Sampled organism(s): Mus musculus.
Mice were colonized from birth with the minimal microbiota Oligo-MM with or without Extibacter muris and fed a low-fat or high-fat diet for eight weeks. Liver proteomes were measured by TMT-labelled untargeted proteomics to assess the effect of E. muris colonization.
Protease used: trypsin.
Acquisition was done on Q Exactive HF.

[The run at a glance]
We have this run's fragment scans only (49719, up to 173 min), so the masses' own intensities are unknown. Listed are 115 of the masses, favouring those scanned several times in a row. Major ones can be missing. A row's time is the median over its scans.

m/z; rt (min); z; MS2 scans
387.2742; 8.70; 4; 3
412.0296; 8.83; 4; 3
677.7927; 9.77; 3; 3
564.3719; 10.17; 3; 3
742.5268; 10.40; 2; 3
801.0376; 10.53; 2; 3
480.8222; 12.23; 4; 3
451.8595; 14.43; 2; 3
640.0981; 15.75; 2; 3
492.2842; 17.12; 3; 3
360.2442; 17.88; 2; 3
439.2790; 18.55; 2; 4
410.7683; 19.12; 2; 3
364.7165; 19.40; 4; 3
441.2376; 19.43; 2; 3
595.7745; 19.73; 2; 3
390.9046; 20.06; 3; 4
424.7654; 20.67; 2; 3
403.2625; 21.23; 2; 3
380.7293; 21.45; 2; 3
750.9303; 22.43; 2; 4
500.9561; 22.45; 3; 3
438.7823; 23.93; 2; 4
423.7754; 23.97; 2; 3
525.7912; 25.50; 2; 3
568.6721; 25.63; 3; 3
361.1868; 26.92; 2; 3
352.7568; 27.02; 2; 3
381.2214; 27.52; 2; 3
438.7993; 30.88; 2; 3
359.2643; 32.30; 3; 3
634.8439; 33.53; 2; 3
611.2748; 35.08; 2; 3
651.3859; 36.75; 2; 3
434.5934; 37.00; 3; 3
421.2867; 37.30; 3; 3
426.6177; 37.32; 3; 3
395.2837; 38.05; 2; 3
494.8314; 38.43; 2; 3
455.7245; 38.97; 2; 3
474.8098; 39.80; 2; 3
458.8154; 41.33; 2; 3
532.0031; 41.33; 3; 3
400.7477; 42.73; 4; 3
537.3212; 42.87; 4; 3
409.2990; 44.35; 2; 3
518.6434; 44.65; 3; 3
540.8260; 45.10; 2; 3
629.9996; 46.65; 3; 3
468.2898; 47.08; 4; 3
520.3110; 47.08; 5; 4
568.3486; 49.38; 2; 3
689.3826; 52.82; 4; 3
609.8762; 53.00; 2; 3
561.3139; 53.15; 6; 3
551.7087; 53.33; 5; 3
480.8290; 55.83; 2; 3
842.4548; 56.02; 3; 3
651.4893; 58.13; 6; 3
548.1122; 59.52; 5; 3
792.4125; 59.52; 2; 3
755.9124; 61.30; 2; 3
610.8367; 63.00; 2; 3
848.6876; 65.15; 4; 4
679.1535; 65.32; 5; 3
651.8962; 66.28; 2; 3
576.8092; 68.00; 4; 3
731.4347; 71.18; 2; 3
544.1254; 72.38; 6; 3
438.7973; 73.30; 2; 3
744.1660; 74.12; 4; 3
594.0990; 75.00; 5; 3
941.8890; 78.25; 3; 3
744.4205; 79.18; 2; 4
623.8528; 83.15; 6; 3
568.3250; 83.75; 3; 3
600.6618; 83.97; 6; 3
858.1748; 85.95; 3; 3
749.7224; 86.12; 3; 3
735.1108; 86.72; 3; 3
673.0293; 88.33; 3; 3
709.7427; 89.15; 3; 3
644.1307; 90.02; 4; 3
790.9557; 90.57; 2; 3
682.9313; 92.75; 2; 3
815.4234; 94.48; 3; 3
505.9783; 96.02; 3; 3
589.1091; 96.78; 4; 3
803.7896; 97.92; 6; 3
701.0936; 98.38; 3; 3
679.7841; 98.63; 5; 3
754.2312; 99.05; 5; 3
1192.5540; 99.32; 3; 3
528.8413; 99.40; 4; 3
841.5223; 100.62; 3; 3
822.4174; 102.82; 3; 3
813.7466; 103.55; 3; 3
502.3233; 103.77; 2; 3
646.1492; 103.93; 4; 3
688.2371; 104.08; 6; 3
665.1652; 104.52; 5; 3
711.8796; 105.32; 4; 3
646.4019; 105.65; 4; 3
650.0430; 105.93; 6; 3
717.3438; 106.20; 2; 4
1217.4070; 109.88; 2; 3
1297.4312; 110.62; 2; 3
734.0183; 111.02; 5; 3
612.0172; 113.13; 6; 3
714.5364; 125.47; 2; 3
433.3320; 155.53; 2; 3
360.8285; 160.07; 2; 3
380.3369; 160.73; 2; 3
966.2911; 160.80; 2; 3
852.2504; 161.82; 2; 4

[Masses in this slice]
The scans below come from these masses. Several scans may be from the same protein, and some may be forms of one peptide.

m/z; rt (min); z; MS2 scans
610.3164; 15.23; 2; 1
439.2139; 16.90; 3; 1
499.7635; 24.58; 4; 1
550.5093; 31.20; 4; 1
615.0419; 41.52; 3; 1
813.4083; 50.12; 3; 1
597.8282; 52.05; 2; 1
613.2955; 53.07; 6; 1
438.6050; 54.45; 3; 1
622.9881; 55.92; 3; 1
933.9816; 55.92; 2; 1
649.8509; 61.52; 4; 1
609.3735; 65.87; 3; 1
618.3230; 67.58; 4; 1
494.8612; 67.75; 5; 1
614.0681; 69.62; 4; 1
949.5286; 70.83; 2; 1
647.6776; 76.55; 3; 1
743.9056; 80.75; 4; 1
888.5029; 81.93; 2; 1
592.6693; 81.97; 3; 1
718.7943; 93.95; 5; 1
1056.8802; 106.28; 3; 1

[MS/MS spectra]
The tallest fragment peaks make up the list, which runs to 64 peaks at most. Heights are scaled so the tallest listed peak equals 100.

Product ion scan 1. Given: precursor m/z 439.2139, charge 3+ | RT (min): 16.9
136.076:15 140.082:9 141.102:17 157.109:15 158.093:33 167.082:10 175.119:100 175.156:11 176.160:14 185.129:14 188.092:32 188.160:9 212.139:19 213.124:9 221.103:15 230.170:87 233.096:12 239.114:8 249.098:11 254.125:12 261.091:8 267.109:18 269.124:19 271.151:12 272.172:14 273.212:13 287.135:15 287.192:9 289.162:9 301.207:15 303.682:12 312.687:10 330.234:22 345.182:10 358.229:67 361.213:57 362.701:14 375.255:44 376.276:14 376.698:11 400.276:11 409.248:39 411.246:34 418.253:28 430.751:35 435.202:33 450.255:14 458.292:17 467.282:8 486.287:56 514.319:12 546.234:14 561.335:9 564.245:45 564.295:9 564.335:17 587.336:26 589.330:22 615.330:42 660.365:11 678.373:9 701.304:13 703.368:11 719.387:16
Peptide call: (+229.16)-QQEHEMER
Probability: 99%
Identified fragments: 157.109 -> y1-H2O | 158.093 -> y1-NH3 | 175.119 -> y1 | 230.170 -> tag ion | 287.135 -> y2-NH3 | 330.234 -> a1 | 358.229 -> b1 | 376.698 -> b4^2 | 435.202 -> y3 | 458.292 -> a2 | 486.287 -> b2 | 546.234 -> y4-H2O | 564.245 -> y4 | 587.336 -> a3 | 615.330 -> b3 | 701.304 -> y5

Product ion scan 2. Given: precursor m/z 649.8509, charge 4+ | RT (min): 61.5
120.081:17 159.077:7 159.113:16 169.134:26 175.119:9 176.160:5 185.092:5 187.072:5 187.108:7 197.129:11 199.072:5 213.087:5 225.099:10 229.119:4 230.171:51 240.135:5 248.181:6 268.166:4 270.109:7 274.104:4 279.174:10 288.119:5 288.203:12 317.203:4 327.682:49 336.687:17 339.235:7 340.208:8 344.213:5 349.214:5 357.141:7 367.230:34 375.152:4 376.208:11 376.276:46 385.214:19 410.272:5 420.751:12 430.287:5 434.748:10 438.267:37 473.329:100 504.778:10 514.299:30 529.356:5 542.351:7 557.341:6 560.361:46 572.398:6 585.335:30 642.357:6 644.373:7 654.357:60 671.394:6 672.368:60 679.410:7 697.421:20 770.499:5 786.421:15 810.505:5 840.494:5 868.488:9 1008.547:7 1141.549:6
Peptide call: (+229.16)-HAFSPVASVESASGETLHSPK(+229.16)
Probability: 99%
Identified fragments: 120.081 -> immonium F | 159.077 -> internal AS | 159.113 -> internal SV-CO | 169.134 -> internal PV-CO | 185.092 -> internal SP | 187.072 -> internal GE | 187.108 -> internal SV | 197.129 -> internal PV | 225.099 -> internal HS | 229.119 -> internal VE | 230.171 -> tag ion | 268.166 -> internal PVA | 270.109 -> internal ESA-H2O | 274.104 -> internal SGE | 288.119 -> internal ESA | 327.682 -> b4-H2O^2 | 336.687 -> b4^2 | 339.235 -> a1 | 340.208 -> y4-H2O^2 | 349.214 -> y4^2 | 367.230 -> b1 | 375.152 -> internal ESAS | 376.208 -> b5-H2O^2 | 376.276 -> y1 | 385.214 -> b5^2 | 410.272 -> a2 | 434.748 -> b6^2 | 438.267 -> b2 | 473.329 -> y2 | 504.778 -> b8-H2O^2 | 542.351 -> y3-H2O | 557.341 -> a3 | 560.361 -> y3 | 585.335 -> b3 | 644.373 -> a4 | 654.357 -> b4-H2O | 672.368 -> b4 | 679.410 -> y4-H2O | 697.421 -> y4 | 810.505 -> y5 | 840.494 -> a6 | 868.488 -> b6 | 1008.547 -> b8-H2O

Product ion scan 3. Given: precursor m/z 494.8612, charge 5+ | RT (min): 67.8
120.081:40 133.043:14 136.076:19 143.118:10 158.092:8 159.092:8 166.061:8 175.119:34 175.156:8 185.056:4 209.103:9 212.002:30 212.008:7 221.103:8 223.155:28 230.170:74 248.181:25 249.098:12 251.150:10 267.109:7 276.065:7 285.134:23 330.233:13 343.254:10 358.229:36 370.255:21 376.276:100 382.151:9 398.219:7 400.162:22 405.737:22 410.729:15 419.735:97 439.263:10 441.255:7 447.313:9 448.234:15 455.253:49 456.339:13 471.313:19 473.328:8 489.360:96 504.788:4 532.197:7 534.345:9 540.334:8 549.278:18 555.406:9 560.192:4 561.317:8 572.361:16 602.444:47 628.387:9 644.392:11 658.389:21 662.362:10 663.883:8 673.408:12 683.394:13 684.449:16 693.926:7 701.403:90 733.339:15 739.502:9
Peptide call: (+229.16)-QLTEHAVEGDC(+57.02)DFHILK(+229.16)
Probability: 99%
Identified fragments: 120.081 -> immonium F | 133.043 -> immonium C(cam) | 209.103 -> internal HA | 223.155 -> internal HI-CO | 230.170 -> tag ion | 249.098 -> internal EH-H2O | 251.150 -> internal HI | 267.109 -> internal EH | 276.065 -> internal DC(+57.02) | 285.134 -> internal FH | 330.233 -> a1 | 358.229 -> b1 | 370.255 -> y4^2 | 376.276 -> y1 | 398.219 -> internal FHI | 400.162 -> internal DFH | 410.729 -> b5-H2O^2 | 419.735 -> b5^2 | 455.253 -> b6^2 | 471.313 -> b2 | 489.360 -> y2 | 504.788 -> b7^2 | 560.192 -> internal C(+57.02)DFH | 572.361 -> b3 | 602.444 -> y3 | 673.408 -> a4 | 683.394 -> b4-H2O | 701.403 -> b4 | 739.502 -> y4

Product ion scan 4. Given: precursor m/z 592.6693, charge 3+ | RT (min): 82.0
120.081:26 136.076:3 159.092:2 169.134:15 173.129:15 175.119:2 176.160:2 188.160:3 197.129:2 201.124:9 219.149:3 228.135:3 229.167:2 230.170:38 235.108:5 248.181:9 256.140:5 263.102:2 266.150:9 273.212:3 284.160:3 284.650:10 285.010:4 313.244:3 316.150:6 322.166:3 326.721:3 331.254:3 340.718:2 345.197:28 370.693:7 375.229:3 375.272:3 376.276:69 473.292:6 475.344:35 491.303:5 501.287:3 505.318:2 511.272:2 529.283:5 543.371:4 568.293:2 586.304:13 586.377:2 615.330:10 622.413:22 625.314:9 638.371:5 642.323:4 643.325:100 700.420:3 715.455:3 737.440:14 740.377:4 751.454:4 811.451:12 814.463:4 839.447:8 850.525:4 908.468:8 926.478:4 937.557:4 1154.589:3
Peptide call: (+229.16)-DPSGGPVSLDFVK(+229.16)
Probability: 99%
Identified fragments: 120.081 -> immonium F | 169.134 -> internal PV-CO | 173.129 -> internal SL-CO | 197.129 -> internal PV | 201.124 -> internal SL | 230.170 -> tag ion | 235.108 -> internal DF-CO | 263.102 -> internal DF | 266.150 -> internal PVS-H2O | 284.160 -> internal PVS | 316.150 -> internal SLD | 345.197 -> b1 | 376.276 -> y1 | 475.344 -> y2 | 501.287 -> a3 | 511.272 -> b3-H2O | 529.283 -> b3 | 568.293 -> b4-H2O | 586.304 -> b4 | 615.330 -> a5 | 622.413 -> y3 | 625.314 -> b5-H2O | 643.325 -> b5 | 737.440 -> y4 | 740.377 -> b6 | 811.451 -> a7 | 839.447 -> b7 | 850.525 -> y5 | 908.468 -> b8-H2O | 926.478 -> b8 | 937.557 -> y6 | 1154.589 -> b10

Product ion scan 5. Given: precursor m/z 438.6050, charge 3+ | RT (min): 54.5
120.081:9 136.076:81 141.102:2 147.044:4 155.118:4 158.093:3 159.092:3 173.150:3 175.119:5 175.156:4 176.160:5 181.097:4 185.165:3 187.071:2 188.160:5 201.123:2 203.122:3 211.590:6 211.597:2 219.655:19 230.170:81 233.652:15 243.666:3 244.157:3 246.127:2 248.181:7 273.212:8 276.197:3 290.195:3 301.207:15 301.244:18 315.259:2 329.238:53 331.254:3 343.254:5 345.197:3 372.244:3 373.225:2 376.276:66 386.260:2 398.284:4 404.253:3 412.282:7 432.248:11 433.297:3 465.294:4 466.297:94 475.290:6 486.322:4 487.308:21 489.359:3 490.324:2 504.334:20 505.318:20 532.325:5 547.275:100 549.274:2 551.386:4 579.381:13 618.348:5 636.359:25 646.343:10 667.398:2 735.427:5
Peptide call: (+229.16)-VHLVMEK(+229.16)
Probability: 99%
Identified fragments: 230.170 -> tag ion | 233.652 -> b2^2 | 244.157 -> y2-H2O^2 | 290.195 -> b3^2 | 301.244 -> a1 | 329.238 -> b1 | 376.276 -> y1 | 466.297 -> b2 | 487.308 -> y2-H2O | 505.318 -> y2 | 551.386 -> a3 | 579.381 -> b3 | 618.348 -> y3-H2O | 636.359 -> y3 | 735.427 -> y4

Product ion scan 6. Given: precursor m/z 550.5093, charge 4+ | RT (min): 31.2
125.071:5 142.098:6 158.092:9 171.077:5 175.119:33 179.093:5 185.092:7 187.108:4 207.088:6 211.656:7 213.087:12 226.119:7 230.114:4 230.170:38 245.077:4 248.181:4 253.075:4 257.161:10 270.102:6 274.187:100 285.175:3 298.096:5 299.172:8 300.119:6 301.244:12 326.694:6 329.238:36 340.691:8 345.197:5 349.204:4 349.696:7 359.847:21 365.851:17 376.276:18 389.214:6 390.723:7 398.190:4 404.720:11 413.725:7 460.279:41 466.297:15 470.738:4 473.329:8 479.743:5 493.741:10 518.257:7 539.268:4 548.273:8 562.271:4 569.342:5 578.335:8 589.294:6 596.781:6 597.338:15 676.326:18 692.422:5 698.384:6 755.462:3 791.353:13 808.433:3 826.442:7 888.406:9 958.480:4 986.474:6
Peptide call: (+229.16)-VMHTQC(+57.02)HSTPDSAEDVR
Probability: 99%
Identified fragments: 158.092 -> y1-NH3 | 175.119 -> y1 | 185.092 -> internal PD-CO | 213.087 -> internal PD | 230.114 -> internal TQ | 230.170 -> tag ion | 245.077 -> internal ED | 257.161 -> y2-NH3 | 270.102 -> internal C(+57.02)H-CO | 274.187 -> y2 | 298.096 -> internal C(+57.02)H | 299.172 -> b3^2 | 300.119 -> internal PDS | 301.244 -> a1 | 329.238 -> b1 | 340.691 -> b4-H2O^2 | 349.696 -> b4^2 | 389.214 -> y3 | 404.720 -> b5-H2O^2 | 413.725 -> b5^2 | 460.279 -> b2 | 493.741 -> b6^2 | 518.257 -> y4 | 562.271 -> b7^2 | 569.342 -> a3 | 589.294 -> y5 | 596.781 -> b8-H2O^2 | 597.338 -> b3 | 676.326 -> y6 | 698.384 -> b4 | 791.353 -> y7 | 808.433 -> b5-H2O | 826.442 -> b5 | 888.406 -> y8 | 958.480 -> a6 | 986.474 -> b6

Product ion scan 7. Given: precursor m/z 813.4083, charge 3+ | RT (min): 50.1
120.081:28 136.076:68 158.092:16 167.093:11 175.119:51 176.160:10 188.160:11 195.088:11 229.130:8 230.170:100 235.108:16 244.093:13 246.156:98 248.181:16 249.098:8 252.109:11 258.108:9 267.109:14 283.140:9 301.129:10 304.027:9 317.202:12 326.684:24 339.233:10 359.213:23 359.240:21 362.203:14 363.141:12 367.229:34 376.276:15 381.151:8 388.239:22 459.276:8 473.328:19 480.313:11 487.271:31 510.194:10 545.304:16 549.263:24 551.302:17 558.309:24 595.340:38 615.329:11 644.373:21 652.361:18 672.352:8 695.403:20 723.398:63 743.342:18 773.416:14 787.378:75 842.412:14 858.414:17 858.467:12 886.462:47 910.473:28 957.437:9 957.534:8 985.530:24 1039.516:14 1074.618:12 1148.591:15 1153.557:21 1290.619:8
Peptide call: (+229.16)-HIDGAYVYHNEHEVGEAIR
Probability: 99%
Identified fragments: 136.076 -> immonium Y | 158.092 -> y1-NH3 | 175.119 -> y1 | 230.170 -> tag ion | 235.108 -> internal AY | 244.093 -> internal NE | 249.098 -> internal EH-H2O | 252.109 -> internal HN | 258.108 -> internal GEA | 267.109 -> internal EH | 301.129 -> internal YH | 326.684 -> b4^2 | 339.233 -> a1 | 359.240 -> y3 | 362.203 -> b5^2 | 363.141 -> internal HNE-H2O | 367.229 -> b1 | 381.151 -> internal HNE | 480.313 -> b2 | 510.194 -> internal NEHE | 545.304 -> y5 | 595.340 -> b3 | 644.373 -> y6 | 652.361 -> b4 | 695.403 -> a5 | 723.398 -> b5 | 773.416 -> y7 | 858.414 -> y14^2 | 858.467 -> a6 | 886.462 -> b6 | 910.473 -> y8 | 957.534 -> a7 | 985.530 -> b7 | 1039.516 -> y9 | 1148.591 -> b8 | 1153.557 -> y10 | 1290.619 -> y11

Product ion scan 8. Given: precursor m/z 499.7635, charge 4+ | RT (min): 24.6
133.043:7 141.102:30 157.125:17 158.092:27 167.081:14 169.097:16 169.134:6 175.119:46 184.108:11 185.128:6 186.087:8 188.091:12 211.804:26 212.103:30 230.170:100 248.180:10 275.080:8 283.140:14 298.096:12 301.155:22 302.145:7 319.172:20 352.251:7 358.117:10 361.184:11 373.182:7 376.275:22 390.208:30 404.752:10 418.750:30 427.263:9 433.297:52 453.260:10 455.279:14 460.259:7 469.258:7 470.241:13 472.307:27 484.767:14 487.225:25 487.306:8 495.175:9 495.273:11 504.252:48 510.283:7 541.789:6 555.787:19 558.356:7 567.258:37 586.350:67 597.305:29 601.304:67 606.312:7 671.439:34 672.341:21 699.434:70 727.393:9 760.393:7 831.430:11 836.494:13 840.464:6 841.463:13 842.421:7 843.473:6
Peptide call: K(+229.16)NNIHC(+57.02)NTIAPNAGSR
Probability: 80%
Also possible: (+229.16)-KNNIHC(+57.02)NTIAPNAGSR (20%)
Too few site-determining ions to place the modification firmly.
Identified fragments (first sequence): 133.043 -> immonium C(cam) | 141.102 -> internal AP-CO | 158.092 -> y1-NH3 | 169.097 -> internal AP | 175.119 -> y1 | 184.108 -> internal PN-CO | 185.128 -> internal IA | 186.087 -> internal NA | 212.103 -> internal PN | 230.170 -> tag ion | 275.080 -> internal C(+57.02)N | 283.140 -> internal APN | 298.096 -> internal HC(+57.02) | 301.155 -> y6^2 | 302.145 -> y3-NH3 | 319.172 -> y3 | 373.182 -> y4-NH3 | 390.208 -> y4 | 418.750 -> b5^2 | 455.279 -> b2-NH3 | 472.307 -> b2 | 487.225 -> y5-NH3 | 504.252 -> y5 | 555.787 -> b7^2 | 558.356 -> a3 | 586.350 -> b3 | 597.305 -> b8-H2O^2 | 601.304 -> y6 | 606.312 -> b8^2 | 671.439 -> a4 | 672.341 -> y7 | 699.434 -> b4 | 836.494 -> b5

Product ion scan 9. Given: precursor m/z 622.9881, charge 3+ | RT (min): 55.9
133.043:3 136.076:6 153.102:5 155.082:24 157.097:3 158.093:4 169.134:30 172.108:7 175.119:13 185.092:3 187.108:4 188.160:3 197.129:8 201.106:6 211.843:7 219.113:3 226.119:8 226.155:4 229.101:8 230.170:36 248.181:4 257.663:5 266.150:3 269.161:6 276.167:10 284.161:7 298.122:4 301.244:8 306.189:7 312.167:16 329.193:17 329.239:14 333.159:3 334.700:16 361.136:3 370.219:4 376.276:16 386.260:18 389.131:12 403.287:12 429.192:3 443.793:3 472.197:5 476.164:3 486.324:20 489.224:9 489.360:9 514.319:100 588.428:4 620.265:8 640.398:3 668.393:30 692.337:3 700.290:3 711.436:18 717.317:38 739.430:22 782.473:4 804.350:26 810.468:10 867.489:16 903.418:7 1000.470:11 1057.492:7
Peptide call: (+229.16)-VGQPGAAGPVSPMC(+57.02)PGR
Probability: 99%
Identified fragments: 133.043 -> immonium C(cam) | 155.082 -> internal PG | 157.097 -> internal SP-CO | 158.093 -> y1-NH3 | 169.134 -> internal PV-CO | 175.119 -> y1 | 185.092 -> internal SP | 187.108 -> internal VS | 197.129 -> internal PV | 201.106 -> internal PM-CO | 226.119 -> internal QP | 229.101 -> internal PM | 230.170 -> tag ion | 266.150 -> internal PVS-H2O | 284.161 -> internal PVS | 301.244 -> a1 | 312.167 -> y3-NH3 | 329.193 -> y3 | 329.239 -> b1 | 386.260 -> b2 | 389.131 -> internal PMC(+57.02) | 472.197 -> y4-NH3 | 476.164 -> internal SPMC(+57.02) | 486.324 -> a3 | 489.224 -> y4 | 514.319 -> b3 | 620.265 -> y5 | 640.398 -> a5 | 668.393 -> b5 | 700.290 -> y6-NH3 | 711.436 -> a6 | 717.317 -> y6 | 739.430 -> b6 | 782.473 -> a7 | 804.350 -> y7 | 810.468 -> b7 | 867.489 -> b8 | 903.418 -> y8 | 1000.470 -> y9 | 1057.492 -> y10

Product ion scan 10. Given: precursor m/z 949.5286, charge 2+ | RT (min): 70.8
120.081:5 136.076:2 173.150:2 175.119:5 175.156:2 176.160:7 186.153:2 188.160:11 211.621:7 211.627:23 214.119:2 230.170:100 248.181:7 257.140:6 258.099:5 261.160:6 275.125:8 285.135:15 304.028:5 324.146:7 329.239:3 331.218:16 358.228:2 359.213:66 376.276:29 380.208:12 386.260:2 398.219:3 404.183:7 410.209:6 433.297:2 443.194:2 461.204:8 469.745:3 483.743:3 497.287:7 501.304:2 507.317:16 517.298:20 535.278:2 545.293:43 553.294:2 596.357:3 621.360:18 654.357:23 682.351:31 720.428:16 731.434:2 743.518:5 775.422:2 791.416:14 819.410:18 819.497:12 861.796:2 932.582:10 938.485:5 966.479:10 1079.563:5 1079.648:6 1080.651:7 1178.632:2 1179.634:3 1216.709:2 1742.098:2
Peptide call: (+229.16)-EWHHFLVVNMK(+229.16)
Probability: 99%
Identified fragments: 120.081 -> immonium F | 214.119 -> internal VN | 230.170 -> tag ion | 257.140 -> internal HF-CO | 261.160 -> internal FL | 275.125 -> internal HH | 285.135 -> internal HF | 324.146 -> internal WH | 331.218 -> a1 | 359.213 -> b1 | 376.276 -> y1 | 398.219 -> internal HFL | 461.204 -> internal WHH | 483.743 -> b5^2 | 497.287 -> internal HFLV | 507.317 -> y2 | 517.298 -> a2 | 535.278 -> internal HHFL | 545.293 -> b2 | 621.360 -> y3 | 654.357 -> a3 | 682.351 -> b3 | 720.428 -> y4 | 791.416 -> a4 | 819.410 -> b4 | 819.497 -> y5 | 932.582 -> y6 | 938.485 -> a5 | 966.479 -> b5 | 1079.563 -> b6 | 1079.648 -> y7 | 1080.651 -> y7+i | 1178.632 -> b7 | 1179.634 -> b7+i | 1216.709 -> y8

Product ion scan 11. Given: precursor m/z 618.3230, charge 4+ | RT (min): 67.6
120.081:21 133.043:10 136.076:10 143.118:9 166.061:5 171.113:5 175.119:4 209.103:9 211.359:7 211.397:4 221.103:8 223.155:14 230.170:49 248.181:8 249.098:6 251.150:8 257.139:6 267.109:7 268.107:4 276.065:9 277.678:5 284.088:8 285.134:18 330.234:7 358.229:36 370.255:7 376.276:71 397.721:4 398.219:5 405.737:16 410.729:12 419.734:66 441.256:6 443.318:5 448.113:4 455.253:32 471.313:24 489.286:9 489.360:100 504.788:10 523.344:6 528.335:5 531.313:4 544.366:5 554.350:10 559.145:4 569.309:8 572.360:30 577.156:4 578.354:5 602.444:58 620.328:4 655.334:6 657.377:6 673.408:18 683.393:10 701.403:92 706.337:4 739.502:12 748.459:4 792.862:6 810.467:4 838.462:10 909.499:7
The same neutral mass as scan 3, in a different charge state and at about the same time. Recurring here: that scan's b5^2, b6^2, b7^2, y1, y2, y3, y4 and y4^2.
Peptide call: (+229.16)-QLTEHAVEGDC(+57.02)DFHILK(+229.16)
Probability: 99%
Identified fragments: 120.081 -> immonium F | 133.043 -> immonium C(cam) | 143.118 -> internal AV-CO | 171.113 -> internal AV | 209.103 -> internal HA | 223.155 -> internal HI-CO | 230.170 -> tag ion | 249.098 -> internal EH-H2O | 251.150 -> internal HI | 257.139 -> internal FH-CO | 267.109 -> internal EH | 276.065 -> internal DC(+57.02) | 285.134 -> internal FH | 330.234 -> a1 | 358.229 -> b1 | 370.255 -> y4^2 | 376.276 -> y1 | 398.219 -> internal FHI | 410.729 -> b5-H2O^2 | 419.734 -> b5^2 | 443.318 -> a2 | 448.113 -> internal GDC(+57.02)D | 455.253 -> b6^2 | 471.313 -> b2 | 489.360 -> y2 | 504.788 -> b7^2 | 544.366 -> a3 | 554.350 -> b3-H2O | 569.309 -> b8^2 | 572.360 -> b3 | 602.444 -> y3 | 655.334 -> b10^2 | 673.408 -> a4 | 683.393 -> b4-H2O | 701.403 -> b4 | 739.502 -> y4 | 792.862 -> b12^2 | 810.467 -> a5 | 838.462 -> b5 | 909.499 -> b6

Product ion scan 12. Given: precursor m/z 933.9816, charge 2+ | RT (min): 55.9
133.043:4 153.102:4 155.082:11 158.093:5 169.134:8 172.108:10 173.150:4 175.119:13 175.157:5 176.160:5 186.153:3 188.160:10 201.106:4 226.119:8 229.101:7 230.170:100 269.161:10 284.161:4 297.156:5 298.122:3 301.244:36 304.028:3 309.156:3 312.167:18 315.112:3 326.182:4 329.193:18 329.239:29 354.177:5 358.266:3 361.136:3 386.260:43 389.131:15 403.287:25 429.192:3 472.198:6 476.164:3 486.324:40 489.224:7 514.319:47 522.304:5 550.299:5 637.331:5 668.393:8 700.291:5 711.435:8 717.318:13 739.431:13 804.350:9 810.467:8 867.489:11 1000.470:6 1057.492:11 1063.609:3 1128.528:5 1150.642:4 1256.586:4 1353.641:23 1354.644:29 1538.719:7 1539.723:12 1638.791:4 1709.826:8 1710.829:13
Same neutral mass as scan 9, at another charge and at about the same time. Shared peaks include that scan's b8, y1, y3, y4, y6, y7, y9 and y10.
Peptide call: (+229.16)-VGQPGAAGPVSPMC(+57.02)PGR
Probability: 99%
Identified fragments: 133.043 -> immonium C(cam) | 155.082 -> internal PG | 158.093 -> y1-NH3 | 175.119 -> y1 | 201.106 -> internal PM-CO | 226.119 -> internal QP | 229.101 -> internal PM | 230.170 -> tag ion | 284.161 -> internal PVS | 297.156 -> internal PGAA | 301.244 -> a1 | 312.167 -> y3-NH3 | 315.112 -> internal C(+57.02)PG | 329.193 -> y3 | 329.239 -> b1 | 354.177 -> internal QPGA | 358.266 -> a2 | 386.260 -> b2 | 389.131 -> internal PMC(+57.02) | 472.198 -> y4-NH3 | 476.164 -> internal SPMC(+57.02) | 486.324 -> a3 | 489.224 -> y4 | 514.319 -> b3 | 668.393 -> b5 | 700.291 -> y6-NH3 | 711.435 -> a6 | 717.318 -> y6 | 739.431 -> b6 | 804.350 -> y7 | 810.467 -> b7 | 867.489 -> b8 | 1000.470 -> y9 | 1057.492 -> y10 | 1063.609 -> b10 | 1128.528 -> y11 | 1150.642 -> b11 | 1256.586 -> y13 | 1353.641 -> y14 | 1354.644 -> y14+i | 1538.719 -> y16 | 1539.723 -> y16+i

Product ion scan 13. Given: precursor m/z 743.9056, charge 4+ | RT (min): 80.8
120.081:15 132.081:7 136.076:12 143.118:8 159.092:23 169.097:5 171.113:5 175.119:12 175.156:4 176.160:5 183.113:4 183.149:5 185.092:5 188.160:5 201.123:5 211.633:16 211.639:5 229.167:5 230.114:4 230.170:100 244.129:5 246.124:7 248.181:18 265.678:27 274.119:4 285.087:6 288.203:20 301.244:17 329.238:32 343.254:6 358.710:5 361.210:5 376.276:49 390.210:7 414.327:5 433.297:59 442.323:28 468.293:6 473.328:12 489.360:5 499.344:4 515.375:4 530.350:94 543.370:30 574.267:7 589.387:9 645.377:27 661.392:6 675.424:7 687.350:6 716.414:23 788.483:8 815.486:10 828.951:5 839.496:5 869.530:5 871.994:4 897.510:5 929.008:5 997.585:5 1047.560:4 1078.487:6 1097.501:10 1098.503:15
Peptide call: (+229.16)-VLTPTQVM(+15.99)NRPSSISWDGLDPGK(+229.16)
Probability: 99%
Identified fragments: 143.118 -> internal GL-CO | 159.092 -> immonium W | 171.113 -> internal GL | 183.113 -> internal SI-H2O | 185.092 -> internal PS | 201.123 -> internal SI | 230.114 -> internal TQ | 230.170 -> tag ion | 246.124 -> internal SW-CO | 265.678 -> y3^2 | 274.119 -> internal SW | 301.244 -> a1 | 329.238 -> b1 | 376.276 -> y1 | 414.327 -> a2 | 433.297 -> y2 | 442.323 -> b2 | 515.375 -> a3 | 530.350 -> y3 | 543.370 -> b3 | 645.377 -> y4 | 815.486 -> y6 | 828.951 -> b13^2 | 869.530 -> b6 | 929.008 -> b15^2

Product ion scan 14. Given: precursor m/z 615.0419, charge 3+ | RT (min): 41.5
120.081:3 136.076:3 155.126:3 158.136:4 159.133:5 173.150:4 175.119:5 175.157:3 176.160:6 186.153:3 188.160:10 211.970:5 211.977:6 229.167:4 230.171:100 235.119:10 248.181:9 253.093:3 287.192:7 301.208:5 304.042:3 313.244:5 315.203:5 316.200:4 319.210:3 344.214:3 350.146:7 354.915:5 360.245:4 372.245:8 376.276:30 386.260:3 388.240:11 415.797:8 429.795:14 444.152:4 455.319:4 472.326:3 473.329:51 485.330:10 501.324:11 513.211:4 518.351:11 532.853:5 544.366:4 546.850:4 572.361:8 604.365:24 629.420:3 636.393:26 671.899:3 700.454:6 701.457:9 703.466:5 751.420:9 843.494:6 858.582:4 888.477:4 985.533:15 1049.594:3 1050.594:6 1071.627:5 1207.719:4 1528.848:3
Peptide call: (+229.16)-GTLK(+229.16)PHDYPK(+229.16)
Probability: 99%
Identified fragments: 136.076 -> immonium Y | 230.171 -> tag ion | 287.192 -> b1 | 350.146 -> internal PHD | 360.245 -> a2 | 376.276 -> y1 | 388.240 -> b2 | 429.795 -> b4^2 | 455.319 -> y2-H2O | 473.329 -> y2 | 501.324 -> b3 | 513.211 -> internal PHDY | 546.850 -> b6^2 | 604.365 -> b7^2 | 636.393 -> y3 | 671.899 -> y7^2 | 751.420 -> y4 | 858.582 -> b4 | 888.477 -> y5 | 985.533 -> y6 | 1207.719 -> b7

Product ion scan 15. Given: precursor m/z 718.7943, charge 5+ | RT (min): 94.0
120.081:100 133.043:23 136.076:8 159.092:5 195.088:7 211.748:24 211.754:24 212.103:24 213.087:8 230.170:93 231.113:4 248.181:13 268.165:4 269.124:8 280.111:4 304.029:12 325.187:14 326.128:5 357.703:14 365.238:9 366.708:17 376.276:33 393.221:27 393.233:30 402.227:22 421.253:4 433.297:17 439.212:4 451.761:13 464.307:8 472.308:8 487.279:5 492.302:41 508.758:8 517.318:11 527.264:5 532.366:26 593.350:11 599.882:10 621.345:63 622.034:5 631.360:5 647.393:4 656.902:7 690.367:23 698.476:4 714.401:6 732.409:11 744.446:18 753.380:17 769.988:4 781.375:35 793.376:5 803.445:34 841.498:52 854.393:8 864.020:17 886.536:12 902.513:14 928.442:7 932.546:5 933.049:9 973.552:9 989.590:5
Peptide call: (+229.16)-YVEC(+57.02)FTGPNIMALHGMLINK(+229.16)PPDVGK(+229.16) picked at isotope +1
Probability: 95%
Identified fragments: 120.081 -> immonium F | 133.043 -> immonium C(cam) | 136.076 -> immonium Y | 195.088 -> internal HG | 212.103 -> internal PN | 213.087 -> internal PD | 230.170 -> tag ion | 269.124 -> internal GPN | 325.187 -> internal PNI | 326.128 -> internal HGM | 365.238 -> a1 | 376.276 -> y1 | 393.233 -> b1 | 421.253 -> y6^2 | 433.297 -> y2 | 439.212 -> internal LHGM | 464.307 -> a2 | 472.308 -> internal NK(+229.16) | 492.302 -> b2 | 527.264 -> internal PNIMA | 532.366 -> y3 | 593.350 -> a3 | 599.882 -> y7^2 | 621.345 -> b3 | 622.034 -> y13^3 | 647.393 -> y4 | 656.902 -> y8^2 | 698.476 -> internal LINK(+229.16) | 744.446 -> y5 | 753.380 -> a4 | 769.988 -> y10^2 | 781.375 -> b4 | 841.498 -> y6 | 864.020 -> y12^2 | 928.442 -> b5 | 932.546 -> y13^2 | 933.049 -> y13^2+i

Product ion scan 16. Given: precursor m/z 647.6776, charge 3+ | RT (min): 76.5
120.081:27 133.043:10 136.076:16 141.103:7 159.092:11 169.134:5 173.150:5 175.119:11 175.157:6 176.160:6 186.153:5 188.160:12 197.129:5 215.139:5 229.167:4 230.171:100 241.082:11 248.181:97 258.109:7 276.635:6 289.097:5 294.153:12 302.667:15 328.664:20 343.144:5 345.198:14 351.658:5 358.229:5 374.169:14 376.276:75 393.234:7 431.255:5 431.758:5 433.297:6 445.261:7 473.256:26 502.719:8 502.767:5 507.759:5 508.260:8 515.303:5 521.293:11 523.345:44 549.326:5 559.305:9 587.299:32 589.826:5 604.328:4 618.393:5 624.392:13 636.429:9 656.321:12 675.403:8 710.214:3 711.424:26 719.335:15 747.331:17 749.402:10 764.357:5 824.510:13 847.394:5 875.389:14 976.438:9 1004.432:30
Peptide call: (+229.16)-DQNC(+57.02)QEILSTFK(+229.16)
Probability: 99%
Identified fragments: 120.081 -> immonium F | 133.043 -> immonium C(cam) | 230.171 -> tag ion | 345.198 -> b1 | 376.276 -> y1 | 445.261 -> a2 | 473.256 -> b2 | 523.345 -> y2 | 559.305 -> a3 | 587.299 -> b3 | 624.392 -> y3 | 711.424 -> y4 | 719.335 -> a4 | 747.331 -> b4 | 824.510 -> y5 | 847.394 -> a5 | 875.389 -> b5 | 976.438 -> a6 | 1004.432 -> b6

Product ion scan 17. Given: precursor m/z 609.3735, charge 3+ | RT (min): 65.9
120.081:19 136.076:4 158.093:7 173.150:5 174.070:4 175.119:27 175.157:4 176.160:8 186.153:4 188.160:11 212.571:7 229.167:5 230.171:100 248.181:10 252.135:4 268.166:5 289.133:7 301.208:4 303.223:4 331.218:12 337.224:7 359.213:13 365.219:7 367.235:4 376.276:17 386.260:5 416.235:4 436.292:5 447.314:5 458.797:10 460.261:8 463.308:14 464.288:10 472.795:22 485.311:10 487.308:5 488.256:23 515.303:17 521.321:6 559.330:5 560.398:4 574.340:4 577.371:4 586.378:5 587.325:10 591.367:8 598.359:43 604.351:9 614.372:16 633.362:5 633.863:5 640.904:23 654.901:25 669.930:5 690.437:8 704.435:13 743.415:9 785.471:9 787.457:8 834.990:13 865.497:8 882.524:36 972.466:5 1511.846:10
Peptide call: (+229.16)-EEVK(+229.16)PPGIVIMR
Probability: 99%
Identified fragments: 158.093 -> y1-NH3 | 175.119 -> y1 | 230.171 -> tag ion | 252.135 -> internal PPG | 268.166 -> internal PGI | 289.133 -> y2-NH3 | 331.218 -> a1 | 359.213 -> b1 | 365.219 -> internal PPGI | 367.235 -> internal PGIV | 460.261 -> a2 | 464.288 -> internal PPGIV | 472.795 -> b4^2 | 488.256 -> b2 | 521.321 -> b5^2 | 559.330 -> a3 | 577.371 -> internal PPGIVI | 586.378 -> internal EVK(+229.16) | 587.325 -> b3 | 598.359 -> b7^2 | 614.372 -> y5-NH3 | 654.901 -> b8^2 | 669.930 -> y10^2 | 704.435 -> b9^2 | 785.471 -> y7 | 865.497 -> y8-NH3 | 882.524 -> y8

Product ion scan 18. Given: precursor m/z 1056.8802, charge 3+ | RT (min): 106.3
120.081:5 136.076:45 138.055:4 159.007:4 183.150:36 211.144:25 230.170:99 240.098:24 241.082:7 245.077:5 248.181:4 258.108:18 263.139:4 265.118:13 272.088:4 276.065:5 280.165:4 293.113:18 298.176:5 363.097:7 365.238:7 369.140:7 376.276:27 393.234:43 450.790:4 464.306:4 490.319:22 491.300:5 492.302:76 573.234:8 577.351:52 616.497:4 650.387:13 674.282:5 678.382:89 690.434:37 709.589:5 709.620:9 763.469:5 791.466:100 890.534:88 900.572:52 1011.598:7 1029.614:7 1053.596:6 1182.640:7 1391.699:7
Peptide call: (+229.16)-YVWLVYEQEQPLSC(+57.02)DEPILSNK(+229.16)
Probability: 99%
Identified fragments: 136.076 -> immonium Y | 183.150 -> internal PL-CO | 211.144 -> internal PL | 230.170 -> tag ion | 240.098 -> internal EQ-H2O | 245.077 -> internal DE | 258.108 -> internal EQ | 263.139 -> internal VY | 265.118 -> internal YE-CO | 276.065 -> internal C(+57.02)D | 280.165 -> internal PLS-H2O | 293.113 -> internal YE | 298.176 -> internal PLS | 363.097 -> internal SC(+57.02)D | 365.238 -> a1 | 376.276 -> y1 | 393.234 -> b1 | 450.790 -> y6^2 | 464.306 -> a2 | 490.319 -> y2 | 492.302 -> b2 | 573.234 -> internal PLSC(+57.02)D | 577.351 -> y3 | 650.387 -> a3 | 678.382 -> b3 | 690.434 -> y4 | 763.469 -> a4 | 791.466 -> b4 | 890.534 -> b5 | 900.572 -> y6 | 1011.598 -> y7-H2O | 1029.614 -> y7 | 1053.596 -> b6 | 1182.640 -> b7 | 1391.699 -> y10

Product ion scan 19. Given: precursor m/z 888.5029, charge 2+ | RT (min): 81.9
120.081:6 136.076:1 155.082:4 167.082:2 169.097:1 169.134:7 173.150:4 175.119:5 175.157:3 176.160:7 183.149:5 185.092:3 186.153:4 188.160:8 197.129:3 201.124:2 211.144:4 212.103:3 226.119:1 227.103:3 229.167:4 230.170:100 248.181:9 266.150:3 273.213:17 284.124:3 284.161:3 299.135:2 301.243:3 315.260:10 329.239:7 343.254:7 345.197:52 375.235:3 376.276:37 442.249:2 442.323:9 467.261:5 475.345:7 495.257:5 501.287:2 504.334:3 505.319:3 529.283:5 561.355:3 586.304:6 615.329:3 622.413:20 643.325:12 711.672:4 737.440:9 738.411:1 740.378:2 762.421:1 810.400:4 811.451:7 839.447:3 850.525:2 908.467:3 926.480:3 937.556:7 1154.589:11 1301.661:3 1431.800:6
Same neutral mass as scan 4, in a different charge state and at about the same time. Shared peaks include scan 4's b8, b10, y1, y2, y3, y4, y5 and y6.
Peptide call: (+229.16)-DPSGGPVSLDFVK(+229.16)
Probability: 99%
Identified fragments: 120.081 -> immonium F | 155.082 -> internal GP | 167.082 -> internal PS-H2O | 169.134 -> internal PV-CO | 185.092 -> internal PS | 197.129 -> internal PV | 201.124 -> internal SL | 212.103 -> internal GGP | 230.170 -> tag ion | 266.150 -> internal PVS-H2O | 284.161 -> internal PVS | 299.135 -> internal PSGG | 345.197 -> b1 | 376.276 -> y1 | 442.249 -> b2 | 475.345 -> y2 | 495.257 -> internal PSGGPV | 501.287 -> a3 | 529.283 -> b3 | 586.304 -> b4 | 615.329 -> a5 | 622.413 -> y3 | 643.325 -> b5 | 737.440 -> y4 | 740.378 -> b6 | 811.451 -> a7 | 839.447 -> b7 | 850.525 -> y5 | 908.467 -> b8-H2O | 926.480 -> b8 | 937.556 -> y6 | 1154.589 -> b10 | 1301.661 -> b11 | 1431.800 -> y12

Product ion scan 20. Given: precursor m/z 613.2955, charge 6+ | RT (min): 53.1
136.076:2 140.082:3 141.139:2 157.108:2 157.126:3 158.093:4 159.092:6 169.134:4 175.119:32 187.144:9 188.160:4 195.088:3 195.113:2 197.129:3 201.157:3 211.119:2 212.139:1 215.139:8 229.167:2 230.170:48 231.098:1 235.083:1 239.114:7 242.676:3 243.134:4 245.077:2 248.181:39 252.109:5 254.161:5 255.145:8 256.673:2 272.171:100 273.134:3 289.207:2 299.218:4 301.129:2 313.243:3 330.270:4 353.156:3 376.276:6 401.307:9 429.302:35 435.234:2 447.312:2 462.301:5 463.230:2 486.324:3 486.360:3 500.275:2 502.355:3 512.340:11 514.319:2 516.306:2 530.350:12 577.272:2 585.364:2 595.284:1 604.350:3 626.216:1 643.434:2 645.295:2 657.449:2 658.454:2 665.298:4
Peptide call: unknown

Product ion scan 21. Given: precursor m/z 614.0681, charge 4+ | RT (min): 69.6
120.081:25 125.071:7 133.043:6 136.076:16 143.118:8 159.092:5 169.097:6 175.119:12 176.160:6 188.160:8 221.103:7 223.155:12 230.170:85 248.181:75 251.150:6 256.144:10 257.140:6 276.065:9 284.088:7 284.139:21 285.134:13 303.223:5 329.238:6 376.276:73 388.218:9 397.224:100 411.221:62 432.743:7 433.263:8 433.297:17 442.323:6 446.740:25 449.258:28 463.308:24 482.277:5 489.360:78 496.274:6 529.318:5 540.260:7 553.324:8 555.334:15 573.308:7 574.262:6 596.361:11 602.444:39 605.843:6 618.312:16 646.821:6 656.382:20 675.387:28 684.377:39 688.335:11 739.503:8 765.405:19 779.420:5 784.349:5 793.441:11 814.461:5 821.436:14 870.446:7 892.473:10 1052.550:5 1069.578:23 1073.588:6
Relative to scan 11, the neutral mass is about 17.02 Da lighter. Shared peaks include that scan's y1, y2, y3 and y4. Moved by the same mass, divided by the ion's charge: that scan's b3 to 555.334, b4 to 684.377, b5 to 821.436, b5^2 to 411.221, b6 to 892.473.
Peptide call: (+229.16)-Q(-17.03)LTEHAVEGDC(+57.02)DFHILK(+229.16)
Probability: 70%
Identified fragments: 120.081 -> immonium F | 133.043 -> immonium C(cam) | 230.170 -> tag ion | 376.276 -> y1 | 411.221 -> b5^2 | 446.740 -> b6^2 | 489.360 -> y2 | 496.274 -> b7^2 | 555.334 -> b3 | 602.444 -> y3 | 646.821 -> b10^2 | 656.382 -> a4 | 684.377 -> b4 | 739.503 -> y4 | 784.349 -> b12^2 | 793.441 -> a5 | 821.436 -> b5 | 892.473 -> b6

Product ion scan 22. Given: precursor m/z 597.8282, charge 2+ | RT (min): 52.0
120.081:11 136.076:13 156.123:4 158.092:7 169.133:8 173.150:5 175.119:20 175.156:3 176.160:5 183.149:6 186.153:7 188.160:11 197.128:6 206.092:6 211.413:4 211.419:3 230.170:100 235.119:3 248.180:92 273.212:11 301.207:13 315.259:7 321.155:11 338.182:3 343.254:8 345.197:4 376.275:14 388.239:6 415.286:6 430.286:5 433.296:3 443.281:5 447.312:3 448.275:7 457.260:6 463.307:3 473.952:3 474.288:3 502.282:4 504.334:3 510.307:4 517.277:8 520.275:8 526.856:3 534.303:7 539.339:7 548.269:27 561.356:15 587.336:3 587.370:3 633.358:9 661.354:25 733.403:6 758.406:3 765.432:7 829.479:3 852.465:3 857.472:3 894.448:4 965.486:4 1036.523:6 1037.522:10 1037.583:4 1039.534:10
Peptide call: (+229.16)-ASC(+57.02)LPVYR
Probability: 99%
Identified fragments: 136.076 -> immonium Y | 158.092 -> y1-NH3 | 175.119 -> y1 | 230.170 -> tag ion | 273.212 -> a1 | 301.207 -> b1 | 321.155 -> y2-NH3 | 338.182 -> y2 | 388.239 -> b2 | 517.277 -> y4-NH3 | 520.275 -> a3 | 534.303 -> y4 | 548.269 -> b3 | 633.358 -> a4 | 661.354 -> b4 | 758.406 -> b5 | 829.479 -> a6 | 857.472 -> b6 | 894.448 -> y7

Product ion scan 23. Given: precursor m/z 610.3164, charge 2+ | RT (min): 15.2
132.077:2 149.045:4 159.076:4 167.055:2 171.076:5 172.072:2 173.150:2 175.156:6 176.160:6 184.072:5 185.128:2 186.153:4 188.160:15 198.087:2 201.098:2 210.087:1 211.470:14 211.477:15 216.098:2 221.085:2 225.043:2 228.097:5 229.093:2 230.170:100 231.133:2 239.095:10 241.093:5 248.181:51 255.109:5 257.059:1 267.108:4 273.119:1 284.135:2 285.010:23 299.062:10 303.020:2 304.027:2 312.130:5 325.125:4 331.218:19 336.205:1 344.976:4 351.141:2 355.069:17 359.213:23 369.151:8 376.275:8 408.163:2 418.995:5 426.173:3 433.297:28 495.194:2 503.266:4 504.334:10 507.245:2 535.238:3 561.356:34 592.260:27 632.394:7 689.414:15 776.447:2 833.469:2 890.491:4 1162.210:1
Peptide call: TGGGGGGSGAGAGK(+229.16)
Probability: 99%
Identified fragments: 159.076 -> b2 | 172.072 -> internal GGG | 198.087 -> b3-H2O | 216.098 -> b3 | 229.093 -> internal GGGG | 230.170 -> tag ion | 255.109 -> b4-H2O | 273.119 -> b4 | 312.130 -> b5-H2O | 369.151 -> b6-H2O | 376.275 -> y1 | 426.173 -> b7-H2O | 433.297 -> y2 | 504.334 -> y3 | 561.356 -> y4 | 632.394 -> y5 | 689.414 -> y6 | 776.447 -> y7 | 833.469 -> y8 | 890.491 -> y9

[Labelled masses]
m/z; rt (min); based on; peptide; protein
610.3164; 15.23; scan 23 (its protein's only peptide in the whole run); TGGGGGGSGAGAGK(+229.16); Cebpa (rests on one peptide)
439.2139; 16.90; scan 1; (+229.16)-QQEHEMER; Mrpl40
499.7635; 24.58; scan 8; K(+229.16)NNIHC(+57.02)NTIAPNAGSR (site uncertain); Hsd17b4
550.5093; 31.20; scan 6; (+229.16)-VMHTQC(+57.02)HSTPDSAEDVR; Ahsg
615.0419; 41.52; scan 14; (+229.16)-GTLK(+229.16)PHDYPK(+229.16); Phyh
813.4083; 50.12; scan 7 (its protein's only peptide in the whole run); (+229.16)-HIDGAYVYHNEHEVGEAIR; Akr1d1 (rests on one peptide)
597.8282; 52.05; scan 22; (+229.16)-ASC(+57.02)LPVYR; Sardh
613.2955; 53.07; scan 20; not assigned; -
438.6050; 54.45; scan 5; (+229.16)-VHLVMEK(+229.16); Phyh
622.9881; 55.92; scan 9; (+229.16)-VGQPGAAGPVSPMC(+57.02)PGR; Ahsg
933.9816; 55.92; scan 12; (+229.16)-VGQPGAAGPVSPMC(+57.02)PGR; Ahsg
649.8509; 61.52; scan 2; (+229.16)-HAFSPVASVESASGETLHSPK(+229.16); Ahsg
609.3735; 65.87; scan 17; (+229.16)-EEVK(+229.16)PPGIVIMR; Phyh
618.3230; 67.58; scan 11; (+229.16)-QLTEHAVEGDC(+57.02)DFHILK(+229.16); Ahsg
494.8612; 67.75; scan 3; (+229.16)-QLTEHAVEGDC(+57.02)DFHILK(+229.16); Ahsg
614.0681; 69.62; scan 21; (+229.16)-Q(-17.03)LTEHAVEGDC(+57.02)DFHILK(+229.16) (uncertain); Ahsg, if the peptide is right
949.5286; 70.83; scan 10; (+229.16)-EWHHFLVVNMK(+229.16); Pebp1 (or a close relative)
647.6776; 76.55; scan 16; (+229.16)-DQNC(+57.02)QEILSTFK(+229.16); Cd38
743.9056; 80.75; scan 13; (+229.16)-VLTPTQVM(+15.99)NRPSSISWDGLDPGK(+229.16); Pebp1
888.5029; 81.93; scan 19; (+229.16)-DPSGGPVSLDFVK(+229.16); Sardh
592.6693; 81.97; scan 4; (+229.16)-DPSGGPVSLDFVK(+229.16); Sardh
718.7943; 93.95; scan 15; (+229.16)-YVEC(+57.02)FTGPNIMALHGMLINK(+229.16)PPDVGK(+229.16) picked at isotope +1; Phyh
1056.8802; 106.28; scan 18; (+229.16)-YVWLVYEQEQPLSC(+57.02)DEPILSNK(+229.16); Pebp1

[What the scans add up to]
- Scans 2, 3, 6, 9, 11 and 12: 4 peptides of Alpha-2-HS-glycoprotein (Ahsg, P29699). These scans cover residues 104-120, 127-143 and 302-339 of its 345 residues. Scan 21 may belong here too.
- Scans 4, 19 and 22: 2 peptides of Sarcosine dehydrogenase, mitochondrial (Sardh, Q99LB7). These scans cover residues 743-750 and 873-885 of its 919 residues.
- Scans 5, 14, 15 and 17: 4 peptides of Phytanoyl-CoA dioxygenase, peroxisomal (Phyh, O35386). These scans cover residues 91-102, 142-167, 215-224 and 246-252 of its 338 residues.
- Scans 10, 13 and 18: 3 peptides of Phosphatidylethanolamine-binding protein 1 (Pebp1, P70296). These scans cover residues 40-62, 83-93 and 120-141 of its 187 residues. 1 of the peptides could also come from a close relative.